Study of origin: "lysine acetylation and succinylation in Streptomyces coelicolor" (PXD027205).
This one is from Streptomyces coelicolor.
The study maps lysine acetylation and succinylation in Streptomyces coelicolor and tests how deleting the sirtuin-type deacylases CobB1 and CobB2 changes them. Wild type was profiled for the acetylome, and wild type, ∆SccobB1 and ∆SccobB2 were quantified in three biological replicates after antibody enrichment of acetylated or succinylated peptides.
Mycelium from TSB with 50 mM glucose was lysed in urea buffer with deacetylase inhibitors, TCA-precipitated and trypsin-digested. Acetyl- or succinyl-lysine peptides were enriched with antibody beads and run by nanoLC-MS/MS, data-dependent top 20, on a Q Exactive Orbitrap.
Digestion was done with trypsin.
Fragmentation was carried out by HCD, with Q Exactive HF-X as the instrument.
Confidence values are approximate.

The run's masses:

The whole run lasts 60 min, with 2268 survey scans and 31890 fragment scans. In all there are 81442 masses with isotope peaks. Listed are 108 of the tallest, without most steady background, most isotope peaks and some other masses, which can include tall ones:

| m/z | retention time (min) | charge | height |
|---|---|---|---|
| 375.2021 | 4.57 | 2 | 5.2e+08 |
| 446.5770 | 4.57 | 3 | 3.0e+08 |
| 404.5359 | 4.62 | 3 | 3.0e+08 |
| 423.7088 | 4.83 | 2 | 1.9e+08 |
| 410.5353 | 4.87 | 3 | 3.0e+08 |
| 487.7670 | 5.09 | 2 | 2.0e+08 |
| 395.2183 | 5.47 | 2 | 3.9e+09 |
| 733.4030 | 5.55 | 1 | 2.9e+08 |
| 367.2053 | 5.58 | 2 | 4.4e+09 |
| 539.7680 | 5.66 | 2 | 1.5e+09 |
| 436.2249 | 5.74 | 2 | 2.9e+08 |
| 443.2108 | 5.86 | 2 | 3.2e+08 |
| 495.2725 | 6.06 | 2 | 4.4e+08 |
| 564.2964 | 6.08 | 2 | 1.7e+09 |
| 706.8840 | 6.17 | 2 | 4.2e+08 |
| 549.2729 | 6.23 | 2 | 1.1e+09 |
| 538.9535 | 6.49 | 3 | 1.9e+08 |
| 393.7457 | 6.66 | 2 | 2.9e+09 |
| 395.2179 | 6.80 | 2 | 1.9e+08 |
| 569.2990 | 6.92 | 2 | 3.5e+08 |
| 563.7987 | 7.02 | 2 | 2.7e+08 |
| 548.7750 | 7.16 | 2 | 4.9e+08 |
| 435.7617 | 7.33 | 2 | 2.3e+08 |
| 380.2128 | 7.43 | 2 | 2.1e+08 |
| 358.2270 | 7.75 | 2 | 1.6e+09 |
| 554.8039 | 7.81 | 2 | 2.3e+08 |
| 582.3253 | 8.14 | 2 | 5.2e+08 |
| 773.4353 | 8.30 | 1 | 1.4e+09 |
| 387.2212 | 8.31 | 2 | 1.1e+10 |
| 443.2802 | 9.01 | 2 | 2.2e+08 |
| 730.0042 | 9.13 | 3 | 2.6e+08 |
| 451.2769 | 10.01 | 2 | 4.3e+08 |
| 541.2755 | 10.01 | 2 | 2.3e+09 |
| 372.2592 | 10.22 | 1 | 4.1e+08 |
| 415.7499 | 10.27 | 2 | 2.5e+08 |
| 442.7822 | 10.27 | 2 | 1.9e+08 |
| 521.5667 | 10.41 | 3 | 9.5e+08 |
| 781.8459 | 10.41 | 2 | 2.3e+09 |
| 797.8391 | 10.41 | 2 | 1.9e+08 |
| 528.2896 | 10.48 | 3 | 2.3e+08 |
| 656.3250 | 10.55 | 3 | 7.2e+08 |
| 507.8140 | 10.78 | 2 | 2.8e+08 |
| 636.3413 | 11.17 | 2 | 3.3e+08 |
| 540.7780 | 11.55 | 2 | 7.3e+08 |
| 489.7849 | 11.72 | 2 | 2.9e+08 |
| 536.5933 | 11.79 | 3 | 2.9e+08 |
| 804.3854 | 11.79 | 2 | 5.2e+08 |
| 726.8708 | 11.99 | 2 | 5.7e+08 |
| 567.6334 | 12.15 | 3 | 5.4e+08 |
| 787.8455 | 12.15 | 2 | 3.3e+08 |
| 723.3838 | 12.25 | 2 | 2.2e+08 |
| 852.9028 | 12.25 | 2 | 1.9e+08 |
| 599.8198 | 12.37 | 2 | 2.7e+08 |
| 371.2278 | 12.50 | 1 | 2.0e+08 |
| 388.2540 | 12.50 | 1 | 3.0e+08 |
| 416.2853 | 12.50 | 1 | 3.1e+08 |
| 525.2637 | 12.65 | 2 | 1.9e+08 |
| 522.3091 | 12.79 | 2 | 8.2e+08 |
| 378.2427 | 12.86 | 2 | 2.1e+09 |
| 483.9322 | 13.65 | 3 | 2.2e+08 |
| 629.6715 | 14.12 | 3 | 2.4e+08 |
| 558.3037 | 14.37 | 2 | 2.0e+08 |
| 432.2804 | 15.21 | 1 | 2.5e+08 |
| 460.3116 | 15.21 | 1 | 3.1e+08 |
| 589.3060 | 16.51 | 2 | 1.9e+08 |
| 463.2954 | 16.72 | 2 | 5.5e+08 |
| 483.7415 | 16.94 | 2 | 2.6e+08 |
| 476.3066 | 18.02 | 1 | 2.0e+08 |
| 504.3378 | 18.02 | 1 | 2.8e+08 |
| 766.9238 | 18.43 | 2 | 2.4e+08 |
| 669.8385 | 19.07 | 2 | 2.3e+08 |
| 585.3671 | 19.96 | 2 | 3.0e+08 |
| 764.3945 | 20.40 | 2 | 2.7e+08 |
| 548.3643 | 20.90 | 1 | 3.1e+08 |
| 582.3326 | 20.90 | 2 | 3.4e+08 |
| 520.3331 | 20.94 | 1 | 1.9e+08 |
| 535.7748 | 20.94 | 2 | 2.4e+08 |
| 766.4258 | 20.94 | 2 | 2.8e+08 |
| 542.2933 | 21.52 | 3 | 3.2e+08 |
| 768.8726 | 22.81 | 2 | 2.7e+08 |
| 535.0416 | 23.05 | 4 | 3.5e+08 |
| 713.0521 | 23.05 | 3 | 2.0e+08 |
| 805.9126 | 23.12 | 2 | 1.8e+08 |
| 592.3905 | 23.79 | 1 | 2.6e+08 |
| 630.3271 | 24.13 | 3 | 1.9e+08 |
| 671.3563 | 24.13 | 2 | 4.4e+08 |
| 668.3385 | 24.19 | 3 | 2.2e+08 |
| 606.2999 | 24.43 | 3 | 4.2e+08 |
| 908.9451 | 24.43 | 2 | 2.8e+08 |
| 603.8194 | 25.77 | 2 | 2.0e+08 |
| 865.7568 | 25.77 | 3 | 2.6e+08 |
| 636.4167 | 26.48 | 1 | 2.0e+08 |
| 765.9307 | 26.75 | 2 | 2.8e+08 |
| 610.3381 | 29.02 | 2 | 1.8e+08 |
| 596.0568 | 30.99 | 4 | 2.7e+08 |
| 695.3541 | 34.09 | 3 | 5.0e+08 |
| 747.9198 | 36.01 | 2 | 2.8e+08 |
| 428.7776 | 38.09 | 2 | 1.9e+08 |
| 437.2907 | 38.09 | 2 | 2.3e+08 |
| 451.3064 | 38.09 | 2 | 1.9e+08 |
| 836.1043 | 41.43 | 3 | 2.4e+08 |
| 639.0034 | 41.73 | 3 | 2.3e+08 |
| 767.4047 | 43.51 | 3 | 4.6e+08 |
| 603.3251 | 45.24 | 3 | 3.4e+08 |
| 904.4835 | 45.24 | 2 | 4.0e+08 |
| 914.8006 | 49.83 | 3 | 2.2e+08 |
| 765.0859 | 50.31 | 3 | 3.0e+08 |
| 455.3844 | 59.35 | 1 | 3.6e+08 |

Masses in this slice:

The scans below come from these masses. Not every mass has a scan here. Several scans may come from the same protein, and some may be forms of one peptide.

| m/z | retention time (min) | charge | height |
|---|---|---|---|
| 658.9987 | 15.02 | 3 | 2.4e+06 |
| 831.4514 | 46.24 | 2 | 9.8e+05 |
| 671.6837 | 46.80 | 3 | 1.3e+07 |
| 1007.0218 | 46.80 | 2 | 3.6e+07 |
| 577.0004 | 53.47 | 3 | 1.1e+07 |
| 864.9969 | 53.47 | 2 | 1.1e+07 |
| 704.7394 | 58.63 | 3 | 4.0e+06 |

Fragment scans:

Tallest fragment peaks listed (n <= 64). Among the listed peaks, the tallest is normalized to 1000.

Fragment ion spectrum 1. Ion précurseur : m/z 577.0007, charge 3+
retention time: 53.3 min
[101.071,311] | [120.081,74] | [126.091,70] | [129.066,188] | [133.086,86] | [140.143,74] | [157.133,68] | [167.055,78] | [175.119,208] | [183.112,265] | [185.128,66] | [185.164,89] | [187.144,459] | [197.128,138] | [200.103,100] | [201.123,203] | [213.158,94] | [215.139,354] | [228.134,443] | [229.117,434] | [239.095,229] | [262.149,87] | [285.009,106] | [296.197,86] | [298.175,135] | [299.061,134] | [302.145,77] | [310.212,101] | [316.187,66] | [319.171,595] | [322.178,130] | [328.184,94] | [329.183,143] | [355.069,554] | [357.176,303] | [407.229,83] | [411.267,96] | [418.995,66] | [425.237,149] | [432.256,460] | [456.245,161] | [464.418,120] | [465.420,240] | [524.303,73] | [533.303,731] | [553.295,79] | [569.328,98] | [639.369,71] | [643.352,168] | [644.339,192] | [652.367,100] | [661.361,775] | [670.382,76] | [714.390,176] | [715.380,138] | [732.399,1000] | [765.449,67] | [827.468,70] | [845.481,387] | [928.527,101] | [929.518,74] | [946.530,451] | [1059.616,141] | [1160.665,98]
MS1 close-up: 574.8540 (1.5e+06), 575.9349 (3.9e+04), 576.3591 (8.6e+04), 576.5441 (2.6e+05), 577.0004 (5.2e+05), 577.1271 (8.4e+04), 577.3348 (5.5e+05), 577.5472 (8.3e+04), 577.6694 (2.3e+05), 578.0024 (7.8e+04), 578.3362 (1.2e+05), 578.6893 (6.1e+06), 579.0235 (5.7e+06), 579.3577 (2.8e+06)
Candidate: GAVEVLTLTLAQTLGSR
Posterior probability: 0.99
From: 3-oxoacyl-[acyl-carrier protein] reductase (SCO6282, Q93S07)
Fragment matches: y1 (175.119), y2 (262.149), y3 (319.171), y4 (432.256), y5 (533.303), y6 (661.361), y7 (732.399), y8 (845.481), y9 (946.530), y10 (1059.616), y11 (1160.665), b2 (129.066), b3 (228.134), b4 (357.176), b5 (456.245), b6 (569.328), b7 (670.382), y3-NH3 (302.145), y6-H2O (643.352), y6-NH3 (644.339), y6-H2O++ (322.178), y7-H2O (714.390), y8-H2O (827.468), y9-H2O (928.527), b7-H2O (652.367), b8-H2O (765.449), a2 (101.071), a4 (329.183), int(LA-CO) (157.133), int(LA) (185.128), int(VL-CO) (185.164), int(LT-CO) (187.144), int(LT-H2O) (197.128), int(AQ) (200.103), int(VE-CO) (201.123), int(VL) (213.158), int(LT) (215.139), int(VE) (229.117), int(TLT-H2O) (298.175), int(TLT) (316.187), int(VEV) (328.184)

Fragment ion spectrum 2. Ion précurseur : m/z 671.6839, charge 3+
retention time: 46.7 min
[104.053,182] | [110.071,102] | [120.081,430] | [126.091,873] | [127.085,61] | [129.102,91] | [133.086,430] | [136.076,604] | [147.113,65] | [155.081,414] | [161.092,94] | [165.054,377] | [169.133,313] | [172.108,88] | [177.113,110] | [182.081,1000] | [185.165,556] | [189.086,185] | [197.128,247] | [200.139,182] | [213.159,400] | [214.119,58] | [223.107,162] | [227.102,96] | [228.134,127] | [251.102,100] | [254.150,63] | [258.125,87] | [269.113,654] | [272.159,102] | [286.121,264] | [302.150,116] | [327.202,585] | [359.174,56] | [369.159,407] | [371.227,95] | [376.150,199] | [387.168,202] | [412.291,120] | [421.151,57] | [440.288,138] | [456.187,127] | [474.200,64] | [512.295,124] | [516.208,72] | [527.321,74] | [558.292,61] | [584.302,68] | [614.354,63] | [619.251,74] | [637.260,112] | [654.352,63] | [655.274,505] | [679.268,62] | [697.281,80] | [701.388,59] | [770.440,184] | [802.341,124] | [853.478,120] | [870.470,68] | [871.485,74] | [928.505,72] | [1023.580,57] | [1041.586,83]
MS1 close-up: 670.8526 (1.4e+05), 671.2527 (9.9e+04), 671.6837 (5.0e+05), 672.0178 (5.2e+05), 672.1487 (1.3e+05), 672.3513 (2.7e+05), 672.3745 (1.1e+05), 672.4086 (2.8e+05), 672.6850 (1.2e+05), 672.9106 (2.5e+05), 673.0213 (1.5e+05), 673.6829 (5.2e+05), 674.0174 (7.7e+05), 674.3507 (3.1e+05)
Candidate: IVNISSGVTK(ac)VAFPGMTSY
Posterior probability: 0.99
From: 3-oxoacyl-[acyl-carrier protein] reductase (SCO6282, Q93S07)
Fragment matches: y1 (182.081), y2 (269.113), y6 (655.274), y7 (802.341), b2 (213.159), b3 (327.202), b4 (440.288), b5 (527.321), b6 (614.354), b8 (770.440), b9 (871.485), b10 (1041.586), y2-H2O (251.102), y6-H2O (637.260), b7-NH3 (654.352), b9-H2O (853.478), b10-H2O (1023.580), b10-H2O++ (512.295), a2 (185.165), a4 (412.291), int(PG-CO) (127.085), int(PG) (155.081), int(TS-CO) (161.092), int(TS) (189.086), int(NI-CO) (200.139), int(VN) (214.119), int(NI) (228.134), int(TK(ac)-H2O) (254.150), int(TK(ac)) (272.159), int(PGM) (286.121), int(FPG) (302.150), int(VTK(ac)) (371.227), int(PGMT) (387.168), int(PGMTS) (474.200), M immonium (104.053), F immonium (120.081), K(ac)-NH3 immonium (126.091), Y immonium (136.076)

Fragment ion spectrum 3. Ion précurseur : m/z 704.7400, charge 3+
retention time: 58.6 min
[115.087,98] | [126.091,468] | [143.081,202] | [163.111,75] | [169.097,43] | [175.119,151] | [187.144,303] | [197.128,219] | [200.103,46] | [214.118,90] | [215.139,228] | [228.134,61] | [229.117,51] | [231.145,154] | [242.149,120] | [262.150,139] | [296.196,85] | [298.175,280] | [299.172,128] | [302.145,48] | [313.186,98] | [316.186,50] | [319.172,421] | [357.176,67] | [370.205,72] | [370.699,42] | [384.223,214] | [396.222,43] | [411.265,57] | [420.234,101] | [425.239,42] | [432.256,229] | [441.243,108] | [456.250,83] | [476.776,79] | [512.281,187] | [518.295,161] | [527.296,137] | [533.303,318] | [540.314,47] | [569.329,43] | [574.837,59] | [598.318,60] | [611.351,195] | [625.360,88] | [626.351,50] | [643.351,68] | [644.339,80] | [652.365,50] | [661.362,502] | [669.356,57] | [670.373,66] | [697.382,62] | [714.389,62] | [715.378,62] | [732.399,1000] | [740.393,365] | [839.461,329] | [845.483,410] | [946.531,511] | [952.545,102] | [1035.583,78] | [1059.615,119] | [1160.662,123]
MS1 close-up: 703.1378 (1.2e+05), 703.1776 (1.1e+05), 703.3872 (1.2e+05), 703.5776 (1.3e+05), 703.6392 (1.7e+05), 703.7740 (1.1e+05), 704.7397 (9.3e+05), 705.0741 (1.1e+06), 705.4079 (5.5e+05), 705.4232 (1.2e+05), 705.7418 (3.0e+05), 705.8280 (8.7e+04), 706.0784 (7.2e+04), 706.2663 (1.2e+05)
Compared with scan 1, this peptide measures about 383.22 Da heavier. Recurring here: that scan's y4, y5, y6, y7, y8, y9, y10 and y11. Shifted by that mass: scan 1's b2 to 512.281 (b6 here), b3 to 611.351 (b7 here), b4 to 740.393 (b8 here), b5 to 839.461 (b9 here), b6 to 952.545 (b10 here).
Candidate: AAAK(ac)GAVEVLTLTLAQTLGSR
Posterior probability: 0.99
From: 3-oxoacyl-[acyl-carrier protein] reductase (SCO6282, Q93S07)
Fragment matches: y1 (175.119), y2 (262.150), y3 (319.172), y4 (432.256), y5 (533.303), y6 (661.362), y7 (732.399), y8 (845.483), y9 (946.531), y10 (1059.615), y11 (1160.662), b2 (143.081), b3 (214.118), b4 (384.223), b5 (441.243), b6 (512.281), b7 (611.351), b8 (740.393), b8++ (370.699), b9 (839.461), b9++ (420.234), b10 (952.545), b10++ (476.776), b11++ (527.296), y3-NH3 (302.145), y6-H2O (643.351), y6-NH3 (644.339), y7-H2O (714.389), y7-NH3 (715.378), b11-H2O (1035.583), b11-H2O++ (518.295), b12-H2O++ (574.837), b13-H2O++ (625.360), a2 (115.087), int(LT-CO) (187.144), int(LT-H2O) (197.128), int(AQ) (200.103), int(LT) (215.139), int(K(ac)G) (228.134), int(VE) (229.117), int(AK(ac)) (242.149), int(TLT-H2O) (298.175), int(AK(ac)G) (299.172), int(AAK(ac)) (313.186), int(TLT) (316.186), int(GAVE) (357.176), int(AAK(ac)G) (370.205), K(ac)-NH3 immonium (126.091)

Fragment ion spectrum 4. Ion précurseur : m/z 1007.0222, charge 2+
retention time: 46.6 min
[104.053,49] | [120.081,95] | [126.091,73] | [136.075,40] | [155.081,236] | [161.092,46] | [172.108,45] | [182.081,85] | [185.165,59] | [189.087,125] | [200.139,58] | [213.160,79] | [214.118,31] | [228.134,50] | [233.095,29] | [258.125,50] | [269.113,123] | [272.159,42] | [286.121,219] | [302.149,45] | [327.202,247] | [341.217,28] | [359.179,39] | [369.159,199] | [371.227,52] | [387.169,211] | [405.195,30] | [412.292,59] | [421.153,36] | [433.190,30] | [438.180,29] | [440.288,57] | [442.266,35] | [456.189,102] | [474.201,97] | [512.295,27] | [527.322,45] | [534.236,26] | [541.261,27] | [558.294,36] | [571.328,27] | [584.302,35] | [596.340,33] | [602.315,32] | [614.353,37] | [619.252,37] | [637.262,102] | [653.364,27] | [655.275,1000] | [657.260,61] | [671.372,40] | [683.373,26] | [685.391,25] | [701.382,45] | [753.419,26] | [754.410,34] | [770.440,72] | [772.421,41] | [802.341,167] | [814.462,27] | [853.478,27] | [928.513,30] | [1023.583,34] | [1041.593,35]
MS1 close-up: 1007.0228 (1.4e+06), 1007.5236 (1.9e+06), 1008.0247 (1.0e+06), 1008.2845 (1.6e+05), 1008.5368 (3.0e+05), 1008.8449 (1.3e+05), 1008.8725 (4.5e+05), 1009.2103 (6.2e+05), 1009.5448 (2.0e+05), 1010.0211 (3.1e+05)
The same neutral mass as scan 2, in a different charge state and at about the same time. The peaks in common include that scan's b5, b6, b8, b10, y1, y2, y6 and y7.
Candidate: IVNISSGVTK(ac)VAFPGMTSY
Posterior probability: 0.99
From: 3-oxoacyl-[acyl-carrier protein] reductase (SCO6282, Q93S07)
Fragment matches: y1 (182.081), y2 (269.113), y6 (655.275), y7 (802.341), b2 (213.160), b3 (327.202), b4 (440.288), b5 (527.322), b6 (614.353), b7 (671.372), b8 (770.440), b10 (1041.593), y6-H2O (637.262), b6-H2O (596.340), b7-H2O (653.364), b8-NH3 (753.419), b9-H2O (853.478), b10-H2O (1023.583), b10-H2O++ (512.295), a2 (185.165), a4 (412.292), int(PG) (155.081), int(TS-CO) (161.092), int(TS) (189.087), int(NI-CO) (200.139), int(VN) (214.118), int(NI) (228.134), int(MT) (233.095), int(TK(ac)) (272.159), int(PGM) (286.121), int(FPG) (302.149), int(K(ac)VA) (341.217), int(VTK(ac)) (371.227), int(PGMT) (387.169), int(FPGM) (433.190), int(TK(ac)VA) (442.266), int(PGMTS) (474.201), M immonium (104.053), F immonium (120.081), K(ac)-NH3 immonium (126.091), Y immonium (136.075)

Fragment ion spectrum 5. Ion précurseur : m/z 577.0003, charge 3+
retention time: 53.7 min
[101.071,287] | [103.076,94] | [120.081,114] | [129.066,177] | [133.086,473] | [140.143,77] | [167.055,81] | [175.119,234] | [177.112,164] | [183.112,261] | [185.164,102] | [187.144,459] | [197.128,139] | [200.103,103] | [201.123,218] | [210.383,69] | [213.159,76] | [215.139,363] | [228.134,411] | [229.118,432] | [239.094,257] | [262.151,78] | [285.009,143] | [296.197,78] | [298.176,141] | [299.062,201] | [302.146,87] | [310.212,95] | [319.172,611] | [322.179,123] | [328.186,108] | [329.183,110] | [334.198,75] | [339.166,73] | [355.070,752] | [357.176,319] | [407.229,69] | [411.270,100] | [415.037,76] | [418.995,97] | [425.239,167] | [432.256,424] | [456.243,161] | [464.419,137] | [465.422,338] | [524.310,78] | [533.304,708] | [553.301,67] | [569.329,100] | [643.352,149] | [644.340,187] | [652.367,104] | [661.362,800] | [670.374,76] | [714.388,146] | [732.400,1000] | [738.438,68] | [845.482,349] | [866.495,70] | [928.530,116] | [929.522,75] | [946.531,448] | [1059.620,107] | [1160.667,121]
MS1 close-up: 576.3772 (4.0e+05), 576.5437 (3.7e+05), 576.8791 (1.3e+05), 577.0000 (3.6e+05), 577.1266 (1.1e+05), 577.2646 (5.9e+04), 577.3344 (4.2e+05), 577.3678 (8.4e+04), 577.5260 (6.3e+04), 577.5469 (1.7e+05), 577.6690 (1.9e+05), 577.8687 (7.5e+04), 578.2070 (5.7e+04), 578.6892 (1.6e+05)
The same precursor as scan 1 and at about the same time. Recurring here: that scan's y4, y5, y6, y7, y8, y9, y10 and y11.
Candidate: GAVEVLTLTLAQTLGSR
Posterior probability: 0.99
From: 3-oxoacyl-[acyl-carrier protein] reductase (SCO6282, Q93S07)
Fragment matches: y1 (175.119), y2 (262.151), y3 (319.172), y4 (432.256), y5 (533.304), y6 (661.362), y7 (732.400), y8 (845.482), y9 (946.531), y10 (1059.620), y11 (1160.667), b2 (129.066), b3 (228.134), b4 (357.176), b5 (456.243), b6 (569.329), b7 (670.374), y3-NH3 (302.146), y6-H2O (643.352), y6-NH3 (644.340), y6-H2O++ (322.179), y7-H2O (714.388), b4-H2O (339.166), b7-H2O (652.367), b9-H2O (866.495), a2 (101.071), a4 (329.183), int(VL-CO) (185.164), int(LT-CO) (187.144), int(LT-H2O) (197.128), int(AQ) (200.103), int(VE-CO) (201.123), int(VL) (213.159), int(LT) (215.139), int(VE) (229.118), int(VEV) (328.186)

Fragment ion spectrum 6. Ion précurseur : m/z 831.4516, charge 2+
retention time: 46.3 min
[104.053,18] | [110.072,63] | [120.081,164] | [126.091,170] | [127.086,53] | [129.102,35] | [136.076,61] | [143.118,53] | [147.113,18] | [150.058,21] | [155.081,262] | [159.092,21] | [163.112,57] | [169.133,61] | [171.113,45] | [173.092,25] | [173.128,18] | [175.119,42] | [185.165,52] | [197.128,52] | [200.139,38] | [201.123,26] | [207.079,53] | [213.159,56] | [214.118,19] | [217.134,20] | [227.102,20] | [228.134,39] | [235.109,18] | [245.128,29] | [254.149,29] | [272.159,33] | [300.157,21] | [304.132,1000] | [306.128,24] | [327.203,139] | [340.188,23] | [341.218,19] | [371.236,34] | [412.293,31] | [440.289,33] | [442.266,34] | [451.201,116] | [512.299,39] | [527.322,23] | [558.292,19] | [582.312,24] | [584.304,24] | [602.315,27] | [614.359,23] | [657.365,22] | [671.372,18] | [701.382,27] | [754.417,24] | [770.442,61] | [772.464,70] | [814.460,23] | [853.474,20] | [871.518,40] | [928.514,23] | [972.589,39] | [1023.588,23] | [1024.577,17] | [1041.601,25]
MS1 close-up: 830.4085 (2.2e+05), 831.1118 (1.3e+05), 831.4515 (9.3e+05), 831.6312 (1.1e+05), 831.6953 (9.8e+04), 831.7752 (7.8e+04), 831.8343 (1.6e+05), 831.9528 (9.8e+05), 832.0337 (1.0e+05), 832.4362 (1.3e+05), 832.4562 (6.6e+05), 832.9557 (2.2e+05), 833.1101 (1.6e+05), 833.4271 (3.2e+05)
Relative to scan 4, the neutral mass is about 351.14 Da lighter. The peaks in common include that scan's b2, b3, b4, b5, b6, b7, b8 and b10. Moved by the same mass: scan 4's y6 to 304.132 (y3 here), y7 to 451.201 (y4 here).
Candidate: IVNISSGVTK(ac)VAFPGM
Posterior probability: 0.99
From: 3-oxoacyl-[acyl-carrier protein] reductase (SCO6282, Q93S07)
Fragment matches: y1 (150.058), y2 (207.079), y3 (304.132), y4 (451.201), b2 (213.159), b3 (327.203), b4 (440.289), b5 (527.322), b6 (614.359), b7 (671.372), b8 (770.442), b10 (1041.601), b9-H2O (853.474), b10-H2O (1023.588), b10-NH3 (1024.577), b10-H2O++ (512.299), a2 (185.165), a4 (412.293), int(PG-CO) (127.086), int(PG) (155.081), int(VA) (171.113), int(IS-CO) (173.128), int(NI-CO) (200.139), int(IS) (201.123), int(VN) (214.118), int(FP-CO) (217.134), int(NI) (228.134), int(FP) (245.128), int(TK(ac)-H2O) (254.149), int(TK(ac)) (272.159), int(K(ac)VA) (341.218), int(TK(ac)VA) (442.266), M immonium (104.053), F immonium (120.081), K(ac)-NH3 immonium (126.091), K(ac) immonium (143.118)

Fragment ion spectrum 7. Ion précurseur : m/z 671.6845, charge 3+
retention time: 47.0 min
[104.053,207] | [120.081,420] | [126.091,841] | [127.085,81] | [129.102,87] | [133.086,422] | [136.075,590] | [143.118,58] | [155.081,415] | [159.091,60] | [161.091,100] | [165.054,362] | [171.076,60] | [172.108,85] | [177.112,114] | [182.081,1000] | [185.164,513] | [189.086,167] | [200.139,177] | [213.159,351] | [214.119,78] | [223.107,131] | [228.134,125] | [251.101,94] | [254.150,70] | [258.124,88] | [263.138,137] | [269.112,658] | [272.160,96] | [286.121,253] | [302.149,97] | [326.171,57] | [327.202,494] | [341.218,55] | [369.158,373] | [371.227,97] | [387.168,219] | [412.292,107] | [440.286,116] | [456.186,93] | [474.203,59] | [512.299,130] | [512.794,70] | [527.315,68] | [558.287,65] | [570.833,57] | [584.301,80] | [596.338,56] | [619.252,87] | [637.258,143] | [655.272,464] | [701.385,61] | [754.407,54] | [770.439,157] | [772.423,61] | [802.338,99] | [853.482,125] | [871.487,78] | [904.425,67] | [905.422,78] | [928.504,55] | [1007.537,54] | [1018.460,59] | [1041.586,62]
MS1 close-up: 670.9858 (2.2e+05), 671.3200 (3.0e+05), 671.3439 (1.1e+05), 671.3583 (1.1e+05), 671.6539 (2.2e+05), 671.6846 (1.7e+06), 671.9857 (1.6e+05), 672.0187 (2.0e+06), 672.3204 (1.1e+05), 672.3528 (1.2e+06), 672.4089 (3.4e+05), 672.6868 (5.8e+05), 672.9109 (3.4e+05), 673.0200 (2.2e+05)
The same precursor as scan 2 and at about the same time. Recurring here: that scan's b5, b8, b9, b10, y1, y2, y6 and y7.
Candidate: IVNISSGVTK(ac)VAFPGMTSY
Posterior probability: 0.99
From: 3-oxoacyl-[acyl-carrier protein] reductase (SCO6282, Q93S07)
Fragment matches: y1 (182.081), y2 (269.112), y6 (655.272), y7 (802.338), b2 (213.159), b3 (327.202), b4 (440.286), b5 (527.315), b8 (770.439), b9 (871.487), b10 (1041.586), b11++ (570.833), y2-H2O (251.101), y6-H2O (637.258), b6-H2O (596.338), b9-H2O (853.482), b10-H2O++ (512.299), a2 (185.164), a4 (412.292), int(PG-CO) (127.085), int(PG) (155.081), int(TS-CO) (161.091), int(TS-H2O) (171.076), int(TS) (189.086), int(NI-CO) (200.139), int(VN) (214.119), int(NI) (228.134), int(TK(ac)-H2O) (254.150), int(TK(ac)) (272.160), int(PGM) (286.121), int(FPG) (302.149), int(K(ac)VA) (341.218), int(VTK(ac)) (371.227), int(PGMT) (387.168), int(PGMTS) (474.203), M immonium (104.053), F immonium (120.081), K(ac)-NH3 immonium (126.091), Y immonium (136.075), K(ac) immonium (143.118)

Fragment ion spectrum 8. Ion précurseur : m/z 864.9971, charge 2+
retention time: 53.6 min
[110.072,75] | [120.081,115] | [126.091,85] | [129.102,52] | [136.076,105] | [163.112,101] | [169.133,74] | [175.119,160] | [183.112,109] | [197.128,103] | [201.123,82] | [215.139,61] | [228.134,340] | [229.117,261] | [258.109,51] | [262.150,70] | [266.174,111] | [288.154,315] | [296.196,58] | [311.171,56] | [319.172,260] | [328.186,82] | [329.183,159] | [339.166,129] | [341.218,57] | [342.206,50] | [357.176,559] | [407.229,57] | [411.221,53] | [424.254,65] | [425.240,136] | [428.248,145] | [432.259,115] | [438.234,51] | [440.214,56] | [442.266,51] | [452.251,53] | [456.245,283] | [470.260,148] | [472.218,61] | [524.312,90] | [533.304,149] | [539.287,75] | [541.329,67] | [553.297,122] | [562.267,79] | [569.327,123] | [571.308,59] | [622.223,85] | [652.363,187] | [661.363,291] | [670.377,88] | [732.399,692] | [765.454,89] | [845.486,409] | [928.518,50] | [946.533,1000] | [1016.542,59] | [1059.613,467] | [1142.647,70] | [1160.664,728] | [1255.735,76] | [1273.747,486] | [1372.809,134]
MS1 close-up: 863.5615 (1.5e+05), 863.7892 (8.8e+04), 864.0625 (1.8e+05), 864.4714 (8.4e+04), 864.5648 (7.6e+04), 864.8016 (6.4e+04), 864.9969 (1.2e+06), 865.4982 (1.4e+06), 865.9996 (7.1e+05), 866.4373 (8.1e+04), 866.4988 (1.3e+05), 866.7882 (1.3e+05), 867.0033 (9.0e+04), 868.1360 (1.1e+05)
The same neutral mass as scan 5, in a different charge state and at about the same time. The peaks in common include scan 5's y4, y5, y6, y7, y8, y9, y10 and y11.
Candidate: GAVEVLTLTLAQTLGSR
Posterior probability: 0.99
From: 3-oxoacyl-[acyl-carrier protein] reductase (SCO6282, Q93S07)
Fragment matches: y1 (175.119), y2 (262.150), y3 (319.172), y4 (432.259), y5 (533.304), y6 (661.363), y7 (732.399), y8 (845.486), y9 (946.533), y10 (1059.613), y11 (1160.664), y12 (1273.747), y13 (1372.809), b3 (228.134), b4 (357.176), b5 (456.245), b6 (569.327), b7 (670.377), y9-H2O (928.518), y11-H2O (1142.647), y12-H2O (1255.735), b4-H2O (339.166), b5-H2O (438.234), b7-H2O (652.363), b8-H2O (765.454), a4 (329.183), a5 (428.248), int(LT-H2O) (197.128), int(VE-CO) (201.123), int(LT) (215.139), int(VE) (229.117), int(VEV) (328.186)

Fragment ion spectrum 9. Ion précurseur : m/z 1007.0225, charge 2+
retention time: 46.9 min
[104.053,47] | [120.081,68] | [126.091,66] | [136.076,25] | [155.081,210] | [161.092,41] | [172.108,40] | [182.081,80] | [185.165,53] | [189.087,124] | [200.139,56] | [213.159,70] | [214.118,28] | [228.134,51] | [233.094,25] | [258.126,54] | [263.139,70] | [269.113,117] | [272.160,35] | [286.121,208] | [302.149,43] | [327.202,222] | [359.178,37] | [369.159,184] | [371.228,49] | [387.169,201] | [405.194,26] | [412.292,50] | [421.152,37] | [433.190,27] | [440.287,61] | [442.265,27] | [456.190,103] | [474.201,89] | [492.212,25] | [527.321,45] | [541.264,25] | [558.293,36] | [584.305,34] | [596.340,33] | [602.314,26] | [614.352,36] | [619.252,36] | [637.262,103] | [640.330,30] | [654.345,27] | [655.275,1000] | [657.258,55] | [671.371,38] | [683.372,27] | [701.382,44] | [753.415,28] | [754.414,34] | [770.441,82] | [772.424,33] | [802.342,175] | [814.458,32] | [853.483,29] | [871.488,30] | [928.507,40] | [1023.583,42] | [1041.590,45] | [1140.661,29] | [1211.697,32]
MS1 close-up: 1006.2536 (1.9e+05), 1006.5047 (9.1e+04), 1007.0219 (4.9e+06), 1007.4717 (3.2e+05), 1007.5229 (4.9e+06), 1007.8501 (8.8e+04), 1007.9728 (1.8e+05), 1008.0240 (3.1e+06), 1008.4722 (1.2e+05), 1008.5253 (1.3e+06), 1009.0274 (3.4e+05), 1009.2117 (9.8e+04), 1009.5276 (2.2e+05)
Same neutral mass as scan 2, in a different charge state and at about the same time. Shared peaks include that scan's b6, b8, b9, b10, y1, y2, y6 and y7.
Candidate: IVNISSGVTK(ac)VAFPGMTSY
Posterior probability: 0.99
From: 3-oxoacyl-[acyl-carrier protein] reductase (SCO6282, Q93S07)
Fragment matches: y1 (182.081), y2 (269.113), y6 (655.275), y7 (802.342), b2 (213.159), b3 (327.202), b4 (440.287), b5 (527.321), b6 (614.352), b7 (671.371), b8 (770.441), b9 (871.488), b10 (1041.590), b11 (1140.661), b12 (1211.697), y6-H2O (637.262), b6-H2O (596.340), b7-NH3 (654.345), b8-NH3 (753.415), b9-H2O (853.483), b10-H2O (1023.583), a2 (185.165), a4 (412.292), int(PG) (155.081), int(TS-CO) (161.092), int(TS) (189.087), int(NI-CO) (200.139), int(VN) (214.118), int(NI) (228.134), int(MT) (233.094), int(TK(ac)) (272.160), int(PGM) (286.121), int(FPG) (302.149), int(VTK(ac)) (371.228), int(PGMT) (387.169), int(FPGM) (433.190), int(TK(ac)VA) (442.265), int(PGMTS) (474.201), M immonium (104.053), F immonium (120.081), K(ac)-NH3 immonium (126.091), Y immonium (136.076)

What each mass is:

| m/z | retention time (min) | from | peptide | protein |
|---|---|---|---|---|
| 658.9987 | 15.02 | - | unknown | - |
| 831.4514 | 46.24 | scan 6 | IVNISSGVTK(ac)VAFPGM | 3-oxoacyl-[acyl-carrier protein] reductase (Q93S07) |
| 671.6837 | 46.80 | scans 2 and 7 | IVNISSGVTK(ac)VAFPGMTSY | 3-oxoacyl-[acyl-carrier protein] reductase (Q93S07) |
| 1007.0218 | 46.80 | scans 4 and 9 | IVNISSGVTK(ac)VAFPGMTSY | 3-oxoacyl-[acyl-carrier protein] reductase (Q93S07) |
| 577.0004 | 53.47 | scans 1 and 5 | GAVEVLTLTLAQTLGSR | 3-oxoacyl-[acyl-carrier protein] reductase (Q93S07) |
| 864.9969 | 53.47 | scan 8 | GAVEVLTLTLAQTLGSR | 3-oxoacyl-[acyl-carrier protein] reductase (Q93S07) |
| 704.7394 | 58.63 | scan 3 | AAAK(ac)GAVEVLTLTLAQTLGSR | 3-oxoacyl-[acyl-carrier protein] reductase (Q93S07) |

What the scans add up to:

- Scans 1, 2, 3, 4, 5, 6, 7, 8 and 9: 4 peptides of 3-oxoacyl-[acyl-carrier protein] reductase (SCO6282, Q93S07). These scans cover residues 152-191 of its 265 residues.